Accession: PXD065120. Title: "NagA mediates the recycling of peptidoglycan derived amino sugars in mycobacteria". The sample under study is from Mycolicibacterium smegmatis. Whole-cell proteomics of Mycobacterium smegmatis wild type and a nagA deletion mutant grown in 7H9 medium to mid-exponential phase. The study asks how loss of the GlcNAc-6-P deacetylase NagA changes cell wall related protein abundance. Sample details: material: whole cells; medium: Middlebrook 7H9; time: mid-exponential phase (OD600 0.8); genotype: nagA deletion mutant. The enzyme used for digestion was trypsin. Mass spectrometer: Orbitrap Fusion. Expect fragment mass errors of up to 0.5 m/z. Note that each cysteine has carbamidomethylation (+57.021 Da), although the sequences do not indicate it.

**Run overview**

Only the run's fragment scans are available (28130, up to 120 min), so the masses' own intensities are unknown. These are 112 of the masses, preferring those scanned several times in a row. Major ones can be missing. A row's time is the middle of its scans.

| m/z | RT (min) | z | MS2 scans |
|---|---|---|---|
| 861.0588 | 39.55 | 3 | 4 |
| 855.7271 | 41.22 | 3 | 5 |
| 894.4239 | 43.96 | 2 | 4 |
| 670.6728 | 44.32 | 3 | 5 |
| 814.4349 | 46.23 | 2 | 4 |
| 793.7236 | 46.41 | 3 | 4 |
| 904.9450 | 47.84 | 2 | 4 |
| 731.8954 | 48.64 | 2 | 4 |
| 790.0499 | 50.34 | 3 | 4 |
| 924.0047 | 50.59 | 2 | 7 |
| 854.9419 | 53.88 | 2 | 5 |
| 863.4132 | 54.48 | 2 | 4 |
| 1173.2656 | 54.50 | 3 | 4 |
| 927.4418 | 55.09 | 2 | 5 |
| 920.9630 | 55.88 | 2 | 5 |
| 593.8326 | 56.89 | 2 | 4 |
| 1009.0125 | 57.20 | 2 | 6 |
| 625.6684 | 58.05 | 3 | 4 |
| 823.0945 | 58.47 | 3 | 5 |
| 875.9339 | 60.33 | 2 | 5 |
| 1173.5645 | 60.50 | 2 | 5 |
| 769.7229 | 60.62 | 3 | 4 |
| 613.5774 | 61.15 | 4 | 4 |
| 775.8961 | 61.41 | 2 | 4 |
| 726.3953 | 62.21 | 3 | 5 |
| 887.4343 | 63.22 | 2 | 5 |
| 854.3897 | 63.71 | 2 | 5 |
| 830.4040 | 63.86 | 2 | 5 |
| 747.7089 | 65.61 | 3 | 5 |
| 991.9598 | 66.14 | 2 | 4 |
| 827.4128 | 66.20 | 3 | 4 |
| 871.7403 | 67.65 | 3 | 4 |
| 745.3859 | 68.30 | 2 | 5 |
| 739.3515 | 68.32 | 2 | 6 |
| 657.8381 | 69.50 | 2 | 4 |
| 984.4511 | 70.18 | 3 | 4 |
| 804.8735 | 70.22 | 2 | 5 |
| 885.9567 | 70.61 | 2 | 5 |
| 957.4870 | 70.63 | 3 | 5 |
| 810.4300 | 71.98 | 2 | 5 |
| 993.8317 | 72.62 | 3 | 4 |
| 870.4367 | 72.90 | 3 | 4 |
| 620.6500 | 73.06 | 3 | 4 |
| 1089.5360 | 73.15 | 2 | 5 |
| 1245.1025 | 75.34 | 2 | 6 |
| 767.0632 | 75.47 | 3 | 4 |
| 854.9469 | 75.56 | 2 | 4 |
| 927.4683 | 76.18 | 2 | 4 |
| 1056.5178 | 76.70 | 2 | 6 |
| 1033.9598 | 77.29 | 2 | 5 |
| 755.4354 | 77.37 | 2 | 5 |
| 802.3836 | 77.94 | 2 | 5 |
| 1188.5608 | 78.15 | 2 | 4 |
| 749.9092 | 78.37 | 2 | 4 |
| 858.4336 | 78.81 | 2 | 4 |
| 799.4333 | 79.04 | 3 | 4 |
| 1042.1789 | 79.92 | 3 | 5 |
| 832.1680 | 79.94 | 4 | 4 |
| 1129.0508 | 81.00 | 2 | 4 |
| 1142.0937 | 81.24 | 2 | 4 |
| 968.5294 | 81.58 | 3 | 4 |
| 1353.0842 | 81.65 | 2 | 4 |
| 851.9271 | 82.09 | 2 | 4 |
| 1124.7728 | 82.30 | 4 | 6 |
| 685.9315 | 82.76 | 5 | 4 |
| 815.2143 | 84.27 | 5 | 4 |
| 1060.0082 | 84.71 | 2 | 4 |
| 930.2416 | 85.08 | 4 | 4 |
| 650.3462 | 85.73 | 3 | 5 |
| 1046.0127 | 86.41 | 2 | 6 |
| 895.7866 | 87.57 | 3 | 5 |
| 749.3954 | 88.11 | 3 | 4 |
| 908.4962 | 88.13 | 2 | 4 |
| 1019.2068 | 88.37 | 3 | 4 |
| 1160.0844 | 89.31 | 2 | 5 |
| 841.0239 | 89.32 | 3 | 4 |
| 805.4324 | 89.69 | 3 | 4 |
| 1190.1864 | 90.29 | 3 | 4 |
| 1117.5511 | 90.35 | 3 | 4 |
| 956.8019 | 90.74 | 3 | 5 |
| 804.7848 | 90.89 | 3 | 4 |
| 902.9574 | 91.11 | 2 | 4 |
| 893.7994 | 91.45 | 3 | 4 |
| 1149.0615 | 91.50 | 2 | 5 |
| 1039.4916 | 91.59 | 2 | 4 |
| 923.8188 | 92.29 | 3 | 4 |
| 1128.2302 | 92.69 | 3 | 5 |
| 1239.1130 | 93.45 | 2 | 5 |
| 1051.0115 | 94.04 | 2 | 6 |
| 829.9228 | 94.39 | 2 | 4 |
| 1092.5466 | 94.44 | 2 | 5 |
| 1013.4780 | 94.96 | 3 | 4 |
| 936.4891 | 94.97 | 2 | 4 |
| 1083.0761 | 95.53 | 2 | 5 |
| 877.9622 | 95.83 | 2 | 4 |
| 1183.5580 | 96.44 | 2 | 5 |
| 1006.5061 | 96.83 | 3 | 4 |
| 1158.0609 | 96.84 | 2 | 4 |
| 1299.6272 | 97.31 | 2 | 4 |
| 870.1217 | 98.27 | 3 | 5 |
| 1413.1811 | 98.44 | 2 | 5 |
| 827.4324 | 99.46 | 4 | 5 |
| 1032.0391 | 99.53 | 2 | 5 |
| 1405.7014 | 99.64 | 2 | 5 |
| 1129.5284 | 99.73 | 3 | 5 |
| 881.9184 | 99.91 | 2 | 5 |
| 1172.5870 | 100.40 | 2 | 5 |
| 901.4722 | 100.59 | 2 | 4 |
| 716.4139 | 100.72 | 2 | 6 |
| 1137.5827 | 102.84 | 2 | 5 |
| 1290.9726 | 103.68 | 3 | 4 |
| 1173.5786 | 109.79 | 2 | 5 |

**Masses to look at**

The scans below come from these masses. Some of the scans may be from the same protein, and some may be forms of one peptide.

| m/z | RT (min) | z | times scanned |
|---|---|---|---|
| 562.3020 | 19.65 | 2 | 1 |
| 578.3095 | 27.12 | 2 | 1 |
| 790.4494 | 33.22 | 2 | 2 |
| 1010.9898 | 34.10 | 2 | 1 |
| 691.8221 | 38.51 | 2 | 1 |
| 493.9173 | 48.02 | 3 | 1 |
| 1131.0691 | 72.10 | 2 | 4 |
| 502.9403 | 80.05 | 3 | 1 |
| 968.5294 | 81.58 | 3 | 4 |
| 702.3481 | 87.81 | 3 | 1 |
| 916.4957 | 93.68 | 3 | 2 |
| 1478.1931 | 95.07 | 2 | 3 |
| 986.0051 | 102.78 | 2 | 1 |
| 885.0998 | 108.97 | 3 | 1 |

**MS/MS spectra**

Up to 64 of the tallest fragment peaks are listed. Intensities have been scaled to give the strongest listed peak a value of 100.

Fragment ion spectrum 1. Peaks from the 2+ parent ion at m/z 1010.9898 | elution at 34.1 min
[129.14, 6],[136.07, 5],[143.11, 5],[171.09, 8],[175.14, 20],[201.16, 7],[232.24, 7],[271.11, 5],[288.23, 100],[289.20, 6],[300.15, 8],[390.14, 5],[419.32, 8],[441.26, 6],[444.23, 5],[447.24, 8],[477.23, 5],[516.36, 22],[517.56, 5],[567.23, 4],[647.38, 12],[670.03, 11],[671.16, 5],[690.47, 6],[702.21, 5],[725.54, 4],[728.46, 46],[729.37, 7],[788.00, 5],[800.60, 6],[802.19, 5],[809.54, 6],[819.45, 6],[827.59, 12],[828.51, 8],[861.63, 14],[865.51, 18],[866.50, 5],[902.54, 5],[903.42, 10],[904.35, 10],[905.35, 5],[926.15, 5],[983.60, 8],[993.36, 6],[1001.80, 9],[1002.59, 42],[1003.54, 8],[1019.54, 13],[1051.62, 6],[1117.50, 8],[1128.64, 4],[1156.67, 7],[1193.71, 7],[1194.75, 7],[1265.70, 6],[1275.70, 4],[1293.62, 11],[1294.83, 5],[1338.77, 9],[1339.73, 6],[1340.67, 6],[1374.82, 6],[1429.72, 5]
Annotation: 143.11 (a2); 171.09 (b2); 175.14 (y1); 271.11 (y2-NH3); 288.23 (y2); 300.15 (b3); 419.32 (a4); 447.24 (b4); 516.36 (y4); 647.38 (b6); 728.46 (y6); 729.37 (y6 iso1); 788.00 (y13++); 861.63 (y14++); 865.51 (y7); 866.50 (y7 iso1); 926.15 (y15++); 1001.80 (p-H2O++); 1019.54 (b9); 1117.50 (y9); 1128.64 (a10); 1156.67 (b10); 1265.70 (a11); 1275.70 (b11-H2O); 1293.62 (b11); 1374.82 (y11)
Sequence: VAEFAEEKDHHPDIDIR
ID confidence: 0.99
Protein: Putative pterin-4-alpha-carbinolamine dehydratase (MSMEG_5150, A0R2K7)

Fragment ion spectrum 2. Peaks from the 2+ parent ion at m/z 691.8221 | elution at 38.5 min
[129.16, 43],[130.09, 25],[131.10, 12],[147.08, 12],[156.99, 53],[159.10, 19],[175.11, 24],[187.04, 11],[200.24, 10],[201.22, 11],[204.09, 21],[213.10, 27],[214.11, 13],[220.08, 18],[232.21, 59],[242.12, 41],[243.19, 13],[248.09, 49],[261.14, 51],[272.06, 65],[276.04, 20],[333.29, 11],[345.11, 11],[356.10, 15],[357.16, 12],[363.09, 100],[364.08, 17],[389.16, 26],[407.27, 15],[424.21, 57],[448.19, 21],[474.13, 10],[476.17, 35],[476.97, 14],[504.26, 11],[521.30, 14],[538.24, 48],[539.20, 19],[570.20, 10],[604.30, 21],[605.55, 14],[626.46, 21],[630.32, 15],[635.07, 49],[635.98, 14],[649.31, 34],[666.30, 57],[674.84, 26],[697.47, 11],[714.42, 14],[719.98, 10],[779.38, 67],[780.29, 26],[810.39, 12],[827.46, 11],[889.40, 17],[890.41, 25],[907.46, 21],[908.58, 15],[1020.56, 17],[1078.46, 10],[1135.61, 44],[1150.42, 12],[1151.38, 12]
Annotation: 129.16 (y1-H2O); 147.08 (y1); 204.09 (y2); 220.08 (a2); 248.09 (b2); 261.14 (y3); 345.11 (b3-H2O); 363.09 (b3); 364.08 (b3 iso1); 424.21 (y4); 448.19 (a4); 476.17 (b4); 476.97 (b4 iso1); 538.24 (y5); 539.20 (y5 iso1); 604.30 (b5); 649.31 (y6-NH3); 666.30 (y6); 779.38 (y7); 780.29 (y7 iso1); 827.46 (b7-H2O); 890.41 (y8-NH3); 907.46 (y8); 908.58 (y8 iso1); 1020.56 (y9); 1135.61 (y10)
Sequence: SCDLQLQNYGGK
ID confidence: 0.99
Protein: Putative 4-hydroxy-4-methyl-2-oxoglutarate aldolase (rraA, A0R664)

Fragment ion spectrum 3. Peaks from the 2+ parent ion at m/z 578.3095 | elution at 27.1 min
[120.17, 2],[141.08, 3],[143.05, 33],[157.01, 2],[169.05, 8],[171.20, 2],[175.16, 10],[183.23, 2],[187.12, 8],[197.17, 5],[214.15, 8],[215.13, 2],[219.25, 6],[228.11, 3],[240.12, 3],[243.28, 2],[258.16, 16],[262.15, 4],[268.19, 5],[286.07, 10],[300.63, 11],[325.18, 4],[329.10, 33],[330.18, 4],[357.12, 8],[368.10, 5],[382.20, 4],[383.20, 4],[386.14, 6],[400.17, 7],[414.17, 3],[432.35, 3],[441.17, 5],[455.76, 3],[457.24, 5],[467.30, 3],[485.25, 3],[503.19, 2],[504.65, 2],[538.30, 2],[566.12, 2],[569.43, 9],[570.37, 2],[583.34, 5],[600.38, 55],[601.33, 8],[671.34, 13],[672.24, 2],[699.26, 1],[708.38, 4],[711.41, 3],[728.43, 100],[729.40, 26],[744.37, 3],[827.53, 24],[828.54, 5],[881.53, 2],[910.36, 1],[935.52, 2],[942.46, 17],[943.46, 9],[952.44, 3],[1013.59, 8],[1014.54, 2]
Annotation: 143.05 (b2); 175.16 (y1); 197.17 (b3-NH3); 214.15 (b3); 262.15 (y2); 300.63 (y6++); 329.10 (b4); 400.17 (a5); 432.35 (y4); 457.24 (a6); 467.30 (b6-H2O); 485.25 (b6); 503.19 (y5); 538.30 (b7-H2O); 569.43 (p-H2O++); 583.34 (y6-NH3); 600.38 (y6); 601.33 (y6 iso1); 671.34 (y7); 672.24 (y7 iso1); 711.41 (y8-NH3); 728.43 (y8); 729.40 (y8 iso1); 827.53 (y9); 828.54 (y9 iso1); 942.46 (y10); 943.46 (y10 iso1); 1013.59 (y11); 1014.54 (y11 iso1)
Sequence: AAADVGAPAAVSR
ID confidence: 0.99
Protein: aldehyde dehydrogenase (NAD(+)) (pcd, I7G4T8)

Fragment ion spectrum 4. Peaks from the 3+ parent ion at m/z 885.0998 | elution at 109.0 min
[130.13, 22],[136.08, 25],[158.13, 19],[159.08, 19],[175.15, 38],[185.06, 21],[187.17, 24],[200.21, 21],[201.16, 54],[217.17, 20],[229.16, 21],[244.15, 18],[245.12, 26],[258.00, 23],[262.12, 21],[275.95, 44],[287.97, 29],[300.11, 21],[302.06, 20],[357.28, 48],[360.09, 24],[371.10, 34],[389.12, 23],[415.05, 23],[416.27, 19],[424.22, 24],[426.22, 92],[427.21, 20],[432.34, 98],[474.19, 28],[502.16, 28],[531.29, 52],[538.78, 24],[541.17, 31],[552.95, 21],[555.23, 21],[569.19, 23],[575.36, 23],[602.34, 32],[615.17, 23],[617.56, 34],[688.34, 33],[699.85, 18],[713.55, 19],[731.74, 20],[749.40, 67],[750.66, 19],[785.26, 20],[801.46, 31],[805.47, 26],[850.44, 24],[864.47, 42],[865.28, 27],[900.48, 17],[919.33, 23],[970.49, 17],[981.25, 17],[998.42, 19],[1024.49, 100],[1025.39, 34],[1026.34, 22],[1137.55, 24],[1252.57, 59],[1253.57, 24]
Annotation: 175.15 (y1); 187.17 (a2); 244.15 (y2-H2O); 245.12 (y2-NH3); 262.12 (y2); 302.06 (b3); 432.34 (y4); 474.19 (a5); 502.16 (b5); 531.29 (y5); 602.34 (y6); 749.40 (y7); 801.46 (b8); 864.47 (y8); 865.28 (y8 iso1); 900.48 (b9); 1024.49 (y9); 1025.39 (y9 iso1); 1137.55 (y10); 1252.57 (y11); 1253.57 (y11 iso1)
Sequence: ITSEALGEVQEMIDICDFAVGLSR
ID confidence: 0.99
Protein: aldehyde dehydrogenase (NAD(+)) (pcd, I7G4T8)

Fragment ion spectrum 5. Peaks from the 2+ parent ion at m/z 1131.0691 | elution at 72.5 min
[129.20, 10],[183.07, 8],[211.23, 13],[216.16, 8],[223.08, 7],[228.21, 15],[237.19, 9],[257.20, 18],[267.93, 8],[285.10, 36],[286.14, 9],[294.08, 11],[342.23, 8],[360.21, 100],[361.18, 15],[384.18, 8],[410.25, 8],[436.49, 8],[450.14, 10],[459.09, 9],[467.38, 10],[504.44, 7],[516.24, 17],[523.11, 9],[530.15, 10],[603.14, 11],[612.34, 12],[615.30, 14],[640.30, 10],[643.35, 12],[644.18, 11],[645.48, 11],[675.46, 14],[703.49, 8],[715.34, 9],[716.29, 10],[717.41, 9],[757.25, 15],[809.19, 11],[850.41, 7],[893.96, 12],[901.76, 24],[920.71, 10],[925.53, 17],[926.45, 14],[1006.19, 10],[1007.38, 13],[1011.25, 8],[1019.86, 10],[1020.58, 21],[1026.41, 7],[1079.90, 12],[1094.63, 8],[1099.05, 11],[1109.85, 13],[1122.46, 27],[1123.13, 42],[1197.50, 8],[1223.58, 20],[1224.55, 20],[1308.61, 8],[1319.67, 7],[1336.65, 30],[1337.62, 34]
Annotation: 129.20 (a1); 211.23 (b2-NH3); 223.08 (y2); 228.21 (b2); 342.23 (y3-H2O); 360.21 (y3); 361.18 (y3 iso1); 516.24 (y5); 612.34 (b11++); 615.30 (a6); 643.35 (b6); 715.34 (y7); 850.41 (y16-H2O++); 925.53 (y9); 1007.38 (b9); 1094.63 (b10); 1223.58 (b11); 1308.61 (a12); 1319.67 (b12-NH3); 1336.65 (b12)
Sequence: RATNTVNYSSELPLAQGVHFG
ID confidence: 0.99
Protein: aldehyde dehydrogenase (NAD(+)) (pcd, I7G4T8)

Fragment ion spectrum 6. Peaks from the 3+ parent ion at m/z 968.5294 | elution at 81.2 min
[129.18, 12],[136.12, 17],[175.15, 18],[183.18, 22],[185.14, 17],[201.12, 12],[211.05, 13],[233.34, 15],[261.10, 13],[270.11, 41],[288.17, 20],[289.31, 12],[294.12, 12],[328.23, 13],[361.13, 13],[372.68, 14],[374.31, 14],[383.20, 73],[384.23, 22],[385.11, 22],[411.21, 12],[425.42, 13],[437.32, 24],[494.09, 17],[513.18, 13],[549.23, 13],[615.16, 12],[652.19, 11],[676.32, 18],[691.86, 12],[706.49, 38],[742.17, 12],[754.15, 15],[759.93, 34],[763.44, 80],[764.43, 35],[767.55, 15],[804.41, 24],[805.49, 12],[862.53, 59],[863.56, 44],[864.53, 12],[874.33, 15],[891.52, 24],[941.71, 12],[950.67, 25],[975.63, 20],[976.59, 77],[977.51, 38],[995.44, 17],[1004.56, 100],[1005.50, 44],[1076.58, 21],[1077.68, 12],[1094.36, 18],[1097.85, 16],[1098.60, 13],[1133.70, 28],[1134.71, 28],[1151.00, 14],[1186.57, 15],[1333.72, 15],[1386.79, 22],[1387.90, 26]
Annotation: 136.12 (imm Y); 175.15 (y1); 383.20 (y3); 384.23 (y3 iso1); 513.18 (b5); 676.32 (b6); 706.49 (y6); 763.44 (y7); 764.43 (y7 iso1); 804.41 (b7); 805.49 (b7 iso1); 862.53 (y8); 891.52 (b8); 941.71 (y19-H2O++); 950.67 (y19++); 975.63 (y9); 976.59 (a9); 1004.56 (b9); 1005.50 (b9 iso1); 1076.58 (y10); 1077.68 (y10 iso1); 1133.70 (y11); 1333.72 (y13); 1386.79 (b13)
Sequence: RVVSAYQSLPIGDPSAEGTLVGPLIHAR
ID confidence: 0.99
Protein: aldehyde dehydrogenase (NAD(+)) (pcd, I7G4T8)

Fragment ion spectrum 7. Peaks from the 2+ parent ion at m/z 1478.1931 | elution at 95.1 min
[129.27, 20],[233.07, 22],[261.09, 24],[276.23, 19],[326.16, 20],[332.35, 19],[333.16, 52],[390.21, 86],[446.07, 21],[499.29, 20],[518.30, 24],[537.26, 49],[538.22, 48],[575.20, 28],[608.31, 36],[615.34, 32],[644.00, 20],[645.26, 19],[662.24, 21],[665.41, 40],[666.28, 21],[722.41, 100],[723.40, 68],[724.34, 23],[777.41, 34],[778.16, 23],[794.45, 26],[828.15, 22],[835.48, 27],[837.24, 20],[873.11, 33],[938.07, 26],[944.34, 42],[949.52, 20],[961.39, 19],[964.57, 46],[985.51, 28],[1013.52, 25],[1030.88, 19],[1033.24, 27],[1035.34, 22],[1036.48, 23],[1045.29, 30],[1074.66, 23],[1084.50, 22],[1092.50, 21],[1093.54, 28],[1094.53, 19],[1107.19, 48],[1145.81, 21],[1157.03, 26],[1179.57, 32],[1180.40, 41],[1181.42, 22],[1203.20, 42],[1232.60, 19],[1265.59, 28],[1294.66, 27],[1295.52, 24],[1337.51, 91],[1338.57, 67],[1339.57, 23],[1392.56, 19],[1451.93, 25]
Annotation: 233.07 (a2); 261.09 (b2); 276.23 (y2); 332.35 (b3); 333.16 (y3); 390.21 (y4); 518.30 (b5); 537.26 (y5); 575.20 (b6); 608.31 (y6); 662.24 (b7); 665.41 (y7); 666.28 (y7 iso1); 722.41 (y8); 777.41 (b8); 835.48 (y9); 964.57 (y10); 1035.34 (y11); 1092.50 (y12); 1107.19 (b11); 1179.57 (y13); 1337.51 (y15); 1338.57 (y15 iso1)
Sequence: FLAADGSDCGIANVNIGTSGAEIGGAFGGEK
ID confidence: 0.99
Protein: aldehyde dehydrogenase (NAD(+)) (pcd, I7G4T8)

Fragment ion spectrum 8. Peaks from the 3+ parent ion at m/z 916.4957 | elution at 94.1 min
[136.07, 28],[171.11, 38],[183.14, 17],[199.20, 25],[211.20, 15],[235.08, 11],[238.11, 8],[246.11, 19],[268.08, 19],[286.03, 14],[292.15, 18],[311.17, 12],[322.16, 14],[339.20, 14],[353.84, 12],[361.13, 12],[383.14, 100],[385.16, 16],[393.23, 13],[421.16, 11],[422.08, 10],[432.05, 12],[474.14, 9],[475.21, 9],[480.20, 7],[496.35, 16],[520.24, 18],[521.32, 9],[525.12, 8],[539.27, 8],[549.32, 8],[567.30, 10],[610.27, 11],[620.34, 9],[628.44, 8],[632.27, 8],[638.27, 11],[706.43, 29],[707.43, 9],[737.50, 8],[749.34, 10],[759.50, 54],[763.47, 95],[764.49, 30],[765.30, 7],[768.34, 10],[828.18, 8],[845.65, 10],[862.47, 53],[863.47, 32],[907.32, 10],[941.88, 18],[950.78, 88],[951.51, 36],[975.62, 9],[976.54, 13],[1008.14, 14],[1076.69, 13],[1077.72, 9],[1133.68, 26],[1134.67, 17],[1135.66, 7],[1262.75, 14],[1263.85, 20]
Against scan 6, the neutral mass is about 156.10 Da lighter. Recurring here: that scan's y3, y6, y7, y8, y9, y10, y11 and y19++. Moved by the same mass: scan 6's b6 to 520.24 (b5 here).
Annotation: 136.07 (imm Y); 171.11 (a2); 199.20 (b2); 246.11 (y2); 268.08 (b3-H2O); 286.03 (b3); 339.20 (b4-H2O); 353.84 (y6++); 383.14 (y3); 496.35 (y4); 520.24 (b5); 567.30 (y11++); 620.34 (a6); 706.43 (y6); 707.43 (y6 iso1); 759.50 (y15++); 763.47 (y7); 764.49 (y7 iso1); 845.65 (y17++); 862.47 (y8); 863.47 (y8 iso1); 950.78 (y19++); 975.62 (y9); 1076.69 (y10); 1077.72 (y10 iso1); 1133.68 (y11); 1134.67 (y11 iso1); 1262.75 (y12)
Sequence: VVSAYQSLPIGDPSAEGTLVGPLIHAR
ID confidence: 0.99
Protein: aldehyde dehydrogenase (NAD(+)) (pcd, I7G4T8)

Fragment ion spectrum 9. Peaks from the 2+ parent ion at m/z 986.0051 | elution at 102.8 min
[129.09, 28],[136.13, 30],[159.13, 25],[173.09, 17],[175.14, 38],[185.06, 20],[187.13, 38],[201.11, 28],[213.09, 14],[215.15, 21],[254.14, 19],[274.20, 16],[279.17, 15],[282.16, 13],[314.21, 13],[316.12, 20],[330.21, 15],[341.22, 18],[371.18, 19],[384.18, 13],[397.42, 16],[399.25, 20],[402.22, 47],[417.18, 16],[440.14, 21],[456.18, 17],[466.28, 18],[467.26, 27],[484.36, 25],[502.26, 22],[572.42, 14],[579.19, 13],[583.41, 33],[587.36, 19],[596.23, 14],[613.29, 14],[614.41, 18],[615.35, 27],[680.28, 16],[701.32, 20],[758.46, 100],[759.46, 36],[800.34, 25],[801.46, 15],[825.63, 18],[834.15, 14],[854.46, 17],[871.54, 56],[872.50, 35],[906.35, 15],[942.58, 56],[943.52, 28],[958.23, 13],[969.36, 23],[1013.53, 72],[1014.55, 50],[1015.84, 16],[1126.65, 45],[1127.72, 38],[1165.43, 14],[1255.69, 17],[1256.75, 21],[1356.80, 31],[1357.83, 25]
Annotation: 159.13 (a2); 175.14 (y1); 187.13 (b2); 274.20 (y2); 282.16 (b3-H2O); 402.22 (y3); 484.36 (b5-H2O); 502.26 (b5); 587.36 (a6); 614.41 (y5); 615.35 (b6); 701.32 (y6); 758.46 (y7); 759.46 (y7 iso1); 854.46 (y8-NH3); 871.54 (y8); 872.50 (y8 iso1); 942.58 (y9); 943.52 (y9 iso1); 1013.53 (y10); 1014.55 (y10 iso1); 1126.65 (y11); 1127.72 (y11 iso1); 1255.69 (y12); 1356.80 (y13)
Sequence: EGISDLTELAALGSPDQVR
ID confidence: 0.99
Protein: Monooxygenase (MSMEG_5732, A0R477)

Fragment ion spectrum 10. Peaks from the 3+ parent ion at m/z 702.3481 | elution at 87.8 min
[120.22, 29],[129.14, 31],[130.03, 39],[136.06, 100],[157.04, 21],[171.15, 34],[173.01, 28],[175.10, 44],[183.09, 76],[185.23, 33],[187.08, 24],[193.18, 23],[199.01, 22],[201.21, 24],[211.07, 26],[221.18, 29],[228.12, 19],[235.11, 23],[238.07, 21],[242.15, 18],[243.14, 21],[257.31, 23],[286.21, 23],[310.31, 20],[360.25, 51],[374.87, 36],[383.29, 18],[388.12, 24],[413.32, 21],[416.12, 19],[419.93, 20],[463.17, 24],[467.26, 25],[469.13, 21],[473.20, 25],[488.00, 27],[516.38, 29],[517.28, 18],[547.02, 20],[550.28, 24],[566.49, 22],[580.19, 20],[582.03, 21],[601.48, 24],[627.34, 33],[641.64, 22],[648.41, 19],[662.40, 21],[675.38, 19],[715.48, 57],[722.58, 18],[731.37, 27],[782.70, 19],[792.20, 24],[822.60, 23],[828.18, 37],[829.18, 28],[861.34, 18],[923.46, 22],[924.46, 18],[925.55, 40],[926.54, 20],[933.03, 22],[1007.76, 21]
Compared with scan 5, the neutral mass is about 156.10 Da lighter. Shared peaks include that scan's y3, y5, y7 and y9.
Annotation: 120.22 (imm F); 136.06 (imm Y); 173.01 (b2); 360.25 (y3); 388.12 (b4); 516.38 (y5); 582.03 (b11-H2O++); 601.48 (b6); 715.48 (y7); 722.58 (b14-H2O++); 731.37 (b14++); 925.55 (y9); 926.54 (y9 iso1)
Sequence: ATNTVNYSSELPLAQGVHFG
ID confidence: 0.90
Protein: aldehyde dehydrogenase (NAD(+)) (pcd, I7G4T8)

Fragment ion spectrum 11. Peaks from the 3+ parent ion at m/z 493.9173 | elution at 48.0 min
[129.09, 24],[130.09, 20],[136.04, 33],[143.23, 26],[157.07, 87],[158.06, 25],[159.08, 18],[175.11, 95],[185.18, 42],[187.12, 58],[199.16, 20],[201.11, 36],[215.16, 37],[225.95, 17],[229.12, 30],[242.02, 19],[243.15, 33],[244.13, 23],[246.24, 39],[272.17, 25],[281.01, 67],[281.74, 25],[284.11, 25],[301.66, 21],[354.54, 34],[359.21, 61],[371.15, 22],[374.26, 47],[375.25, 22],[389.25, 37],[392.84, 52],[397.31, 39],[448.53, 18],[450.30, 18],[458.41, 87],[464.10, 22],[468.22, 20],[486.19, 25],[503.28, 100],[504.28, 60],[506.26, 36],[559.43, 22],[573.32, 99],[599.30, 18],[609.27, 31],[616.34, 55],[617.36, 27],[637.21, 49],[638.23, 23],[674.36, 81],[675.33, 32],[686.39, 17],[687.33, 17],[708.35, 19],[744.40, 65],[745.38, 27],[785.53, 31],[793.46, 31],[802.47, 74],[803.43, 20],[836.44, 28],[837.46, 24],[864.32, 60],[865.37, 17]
Annotation: 136.04 (imm Y); 157.07 (y1-H2O); 175.11 (y1); 229.12 (y2-NH3); 246.24 (y2); 374.26 (y3); 397.31 (b7++); 486.19 (y4-NH3); 503.28 (y4); 506.26 (b4); 599.30 (y5-NH3); 616.34 (y5); 617.36 (y5 iso1); 637.21 (b5); 638.23 (b5 iso1); 687.33 (y6); 744.40 (y7); 745.38 (y7 iso1); 793.46 (b7); 864.32 (b8); 865.37 (b8 iso1)
Sequence: AYRDMVGALEQAR
ID confidence: 0.99
Protein: aldehyde dehydrogenase (NAD(+)) (pcd, I7G4T8)

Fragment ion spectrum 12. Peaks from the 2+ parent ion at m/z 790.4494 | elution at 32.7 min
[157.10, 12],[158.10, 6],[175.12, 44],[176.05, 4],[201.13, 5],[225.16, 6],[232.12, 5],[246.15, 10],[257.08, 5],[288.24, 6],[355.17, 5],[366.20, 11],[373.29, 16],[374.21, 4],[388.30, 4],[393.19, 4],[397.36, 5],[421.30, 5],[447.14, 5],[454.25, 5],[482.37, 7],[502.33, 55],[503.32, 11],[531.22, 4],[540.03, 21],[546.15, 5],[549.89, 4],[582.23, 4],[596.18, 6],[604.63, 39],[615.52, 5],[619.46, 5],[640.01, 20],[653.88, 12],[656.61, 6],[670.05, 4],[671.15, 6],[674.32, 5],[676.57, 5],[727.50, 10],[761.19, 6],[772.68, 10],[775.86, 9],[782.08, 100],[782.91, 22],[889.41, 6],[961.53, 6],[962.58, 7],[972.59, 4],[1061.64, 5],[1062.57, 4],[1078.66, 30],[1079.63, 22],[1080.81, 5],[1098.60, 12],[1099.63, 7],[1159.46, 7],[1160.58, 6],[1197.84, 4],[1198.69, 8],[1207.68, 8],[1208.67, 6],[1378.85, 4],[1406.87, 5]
Annotation: 157.10 (y1-H2O); 175.12 (y1); 366.20 (b3-NH3); 373.29 (y3); 374.21 (y3 iso1); 482.37 (b4); 502.33 (y4); 503.32 (y4 iso1); 540.03 (b10++); 549.89 (y10++); 604.63 (b11++); 619.46 (b5); 653.88 (b12++); 961.53 (y9); 1061.64 (b10-NH3); 1062.57 (b10-NH3 iso1); 1078.66 (b10); 1079.63 (b10 iso1); 1098.60 (y10); 1099.63 (y10 iso1); 1207.68 (b11); 1208.67 (b11 iso1); 1406.87 (y13-NH3)
Sequence: RLIVHSSVADEVVR
ID confidence: 0.99
Protein: aldehyde dehydrogenase (NAD(+)) (pcd, I7G4T8)

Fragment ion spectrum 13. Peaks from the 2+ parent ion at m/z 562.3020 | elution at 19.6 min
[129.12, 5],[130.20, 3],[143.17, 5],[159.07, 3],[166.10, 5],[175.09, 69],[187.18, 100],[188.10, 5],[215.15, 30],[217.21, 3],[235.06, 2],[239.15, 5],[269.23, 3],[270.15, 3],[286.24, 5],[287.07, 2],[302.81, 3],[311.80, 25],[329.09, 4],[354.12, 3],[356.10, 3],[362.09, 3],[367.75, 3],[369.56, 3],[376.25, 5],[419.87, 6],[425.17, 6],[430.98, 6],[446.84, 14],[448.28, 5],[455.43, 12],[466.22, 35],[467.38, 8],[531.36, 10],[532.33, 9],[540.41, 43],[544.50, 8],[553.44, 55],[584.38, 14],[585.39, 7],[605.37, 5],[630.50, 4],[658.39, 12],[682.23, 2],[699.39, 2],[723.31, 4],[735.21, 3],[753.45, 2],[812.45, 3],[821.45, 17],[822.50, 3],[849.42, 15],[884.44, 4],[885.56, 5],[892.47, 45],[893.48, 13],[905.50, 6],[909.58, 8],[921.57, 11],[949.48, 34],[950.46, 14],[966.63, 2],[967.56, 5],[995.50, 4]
Annotation: 175.09 (y1); 187.18 (a2); 215.15 (b2); 286.24 (b3); 311.80 (y5++); 376.25 (y6++); 448.28 (y4-H2O); 455.43 (y8++); 466.22 (y4); 467.38 (y4 iso1); 553.44 (p-H2O++); 605.37 (y5-NH3); 658.39 (b6); 812.45 (b8); 821.45 (y7-NH3); 822.50 (y7-NH3 iso1); 892.47 (y8-NH3); 893.48 (y8-NH3 iso1); 909.58 (y8); 921.57 (a9); 949.48 (b9); 950.46 (b9 iso1)
Sequence: TIASERPGHR
ID confidence: 0.99
Protein: aldehyde dehydrogenase (NAD(+)) (pcd, I7G4T8)

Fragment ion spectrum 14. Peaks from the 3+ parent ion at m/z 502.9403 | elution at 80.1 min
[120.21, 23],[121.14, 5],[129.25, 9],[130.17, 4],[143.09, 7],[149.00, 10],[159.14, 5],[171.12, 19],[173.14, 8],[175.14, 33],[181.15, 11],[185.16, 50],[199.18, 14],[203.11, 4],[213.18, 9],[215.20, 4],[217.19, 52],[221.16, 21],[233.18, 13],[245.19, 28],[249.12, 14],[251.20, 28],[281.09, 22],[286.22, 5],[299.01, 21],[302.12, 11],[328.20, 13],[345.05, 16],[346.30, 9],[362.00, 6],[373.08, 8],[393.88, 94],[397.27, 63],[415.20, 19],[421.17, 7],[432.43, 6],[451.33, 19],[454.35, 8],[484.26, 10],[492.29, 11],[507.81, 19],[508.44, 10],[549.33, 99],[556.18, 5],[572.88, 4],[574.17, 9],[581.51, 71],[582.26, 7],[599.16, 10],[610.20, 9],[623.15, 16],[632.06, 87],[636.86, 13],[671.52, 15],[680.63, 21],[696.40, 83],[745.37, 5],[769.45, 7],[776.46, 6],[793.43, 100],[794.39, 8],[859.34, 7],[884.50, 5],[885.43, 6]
Annotation: 175.14 (y1); 217.19 (a2); 245.19 (b2); 251.20 (y4++); 328.20 (b3-H2O); 393.88 (y7++); 451.33 (y8++); 484.26 (y4-NH3); 507.81 (y9++); 581.51 (y10++); 632.06 (y11++); 671.52 (y12-H2O++); 680.63 (y12++); 769.45 (y7-NH3); 884.50 (y8-NH3)
Sequence: FPTFLDGIDAVRR
ID confidence: 0.99
Protein: Putative pterin-4-alpha-carbinolamine dehydratase (MSMEG_5150, A0R2K7)

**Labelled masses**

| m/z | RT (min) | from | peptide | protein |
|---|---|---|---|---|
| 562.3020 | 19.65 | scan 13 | TIASERPGHR | pcd |
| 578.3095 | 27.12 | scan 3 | AAADVGAPAAVSR | pcd |
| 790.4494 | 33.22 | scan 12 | RLIVHSSVADEVVR | pcd |
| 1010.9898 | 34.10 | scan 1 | VAEFAEEKDHHPDIDIR | MSMEG_5150 |
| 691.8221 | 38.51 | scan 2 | SCDLQLQNYGGK | rraA |
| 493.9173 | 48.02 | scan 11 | AYRDMVGALEQAR | pcd |
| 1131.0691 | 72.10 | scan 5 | RATNTVNYSSELPLAQGVHFG | pcd |
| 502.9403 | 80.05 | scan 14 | FPTFLDGIDAVRR | MSMEG_5150 |
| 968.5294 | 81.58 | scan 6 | RVVSAYQSLPIGDPSAEGTLVGPLIHAR | pcd |
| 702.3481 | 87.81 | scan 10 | ATNTVNYSSELPLAQGVHFG | pcd |
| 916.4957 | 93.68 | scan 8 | VVSAYQSLPIGDPSAEGTLVGPLIHAR | pcd |
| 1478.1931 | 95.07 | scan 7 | FLAADGSDCGIANVNIGTSGAEIGGAFGGEK | pcd |
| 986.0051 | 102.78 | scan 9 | EGISDLTELAALGSPDQVR | Monooxygenase (A0R477) |
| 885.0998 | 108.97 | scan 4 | ITSEALGEVQEMIDICDFAVGLSR | pcd |

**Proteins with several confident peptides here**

- Scans 1 and 14: 2 peptides of Putative pterin-4-alpha-carbinolamine dehydratase (MSMEG_5150, A0R2K7). These scans cover residues 32-61 of its 94 residues.
- Scans 3, 4, 5, 6, 7, 8, 10, 11, 12 and 13: 10 peptides of aldehyde dehydrogenase (NAD(+)) (pcd, I7G4T8). These scans cover residues 125-148, 154-163, 223-235, 321-375, 458-488 and 507-527 of its 527 residues.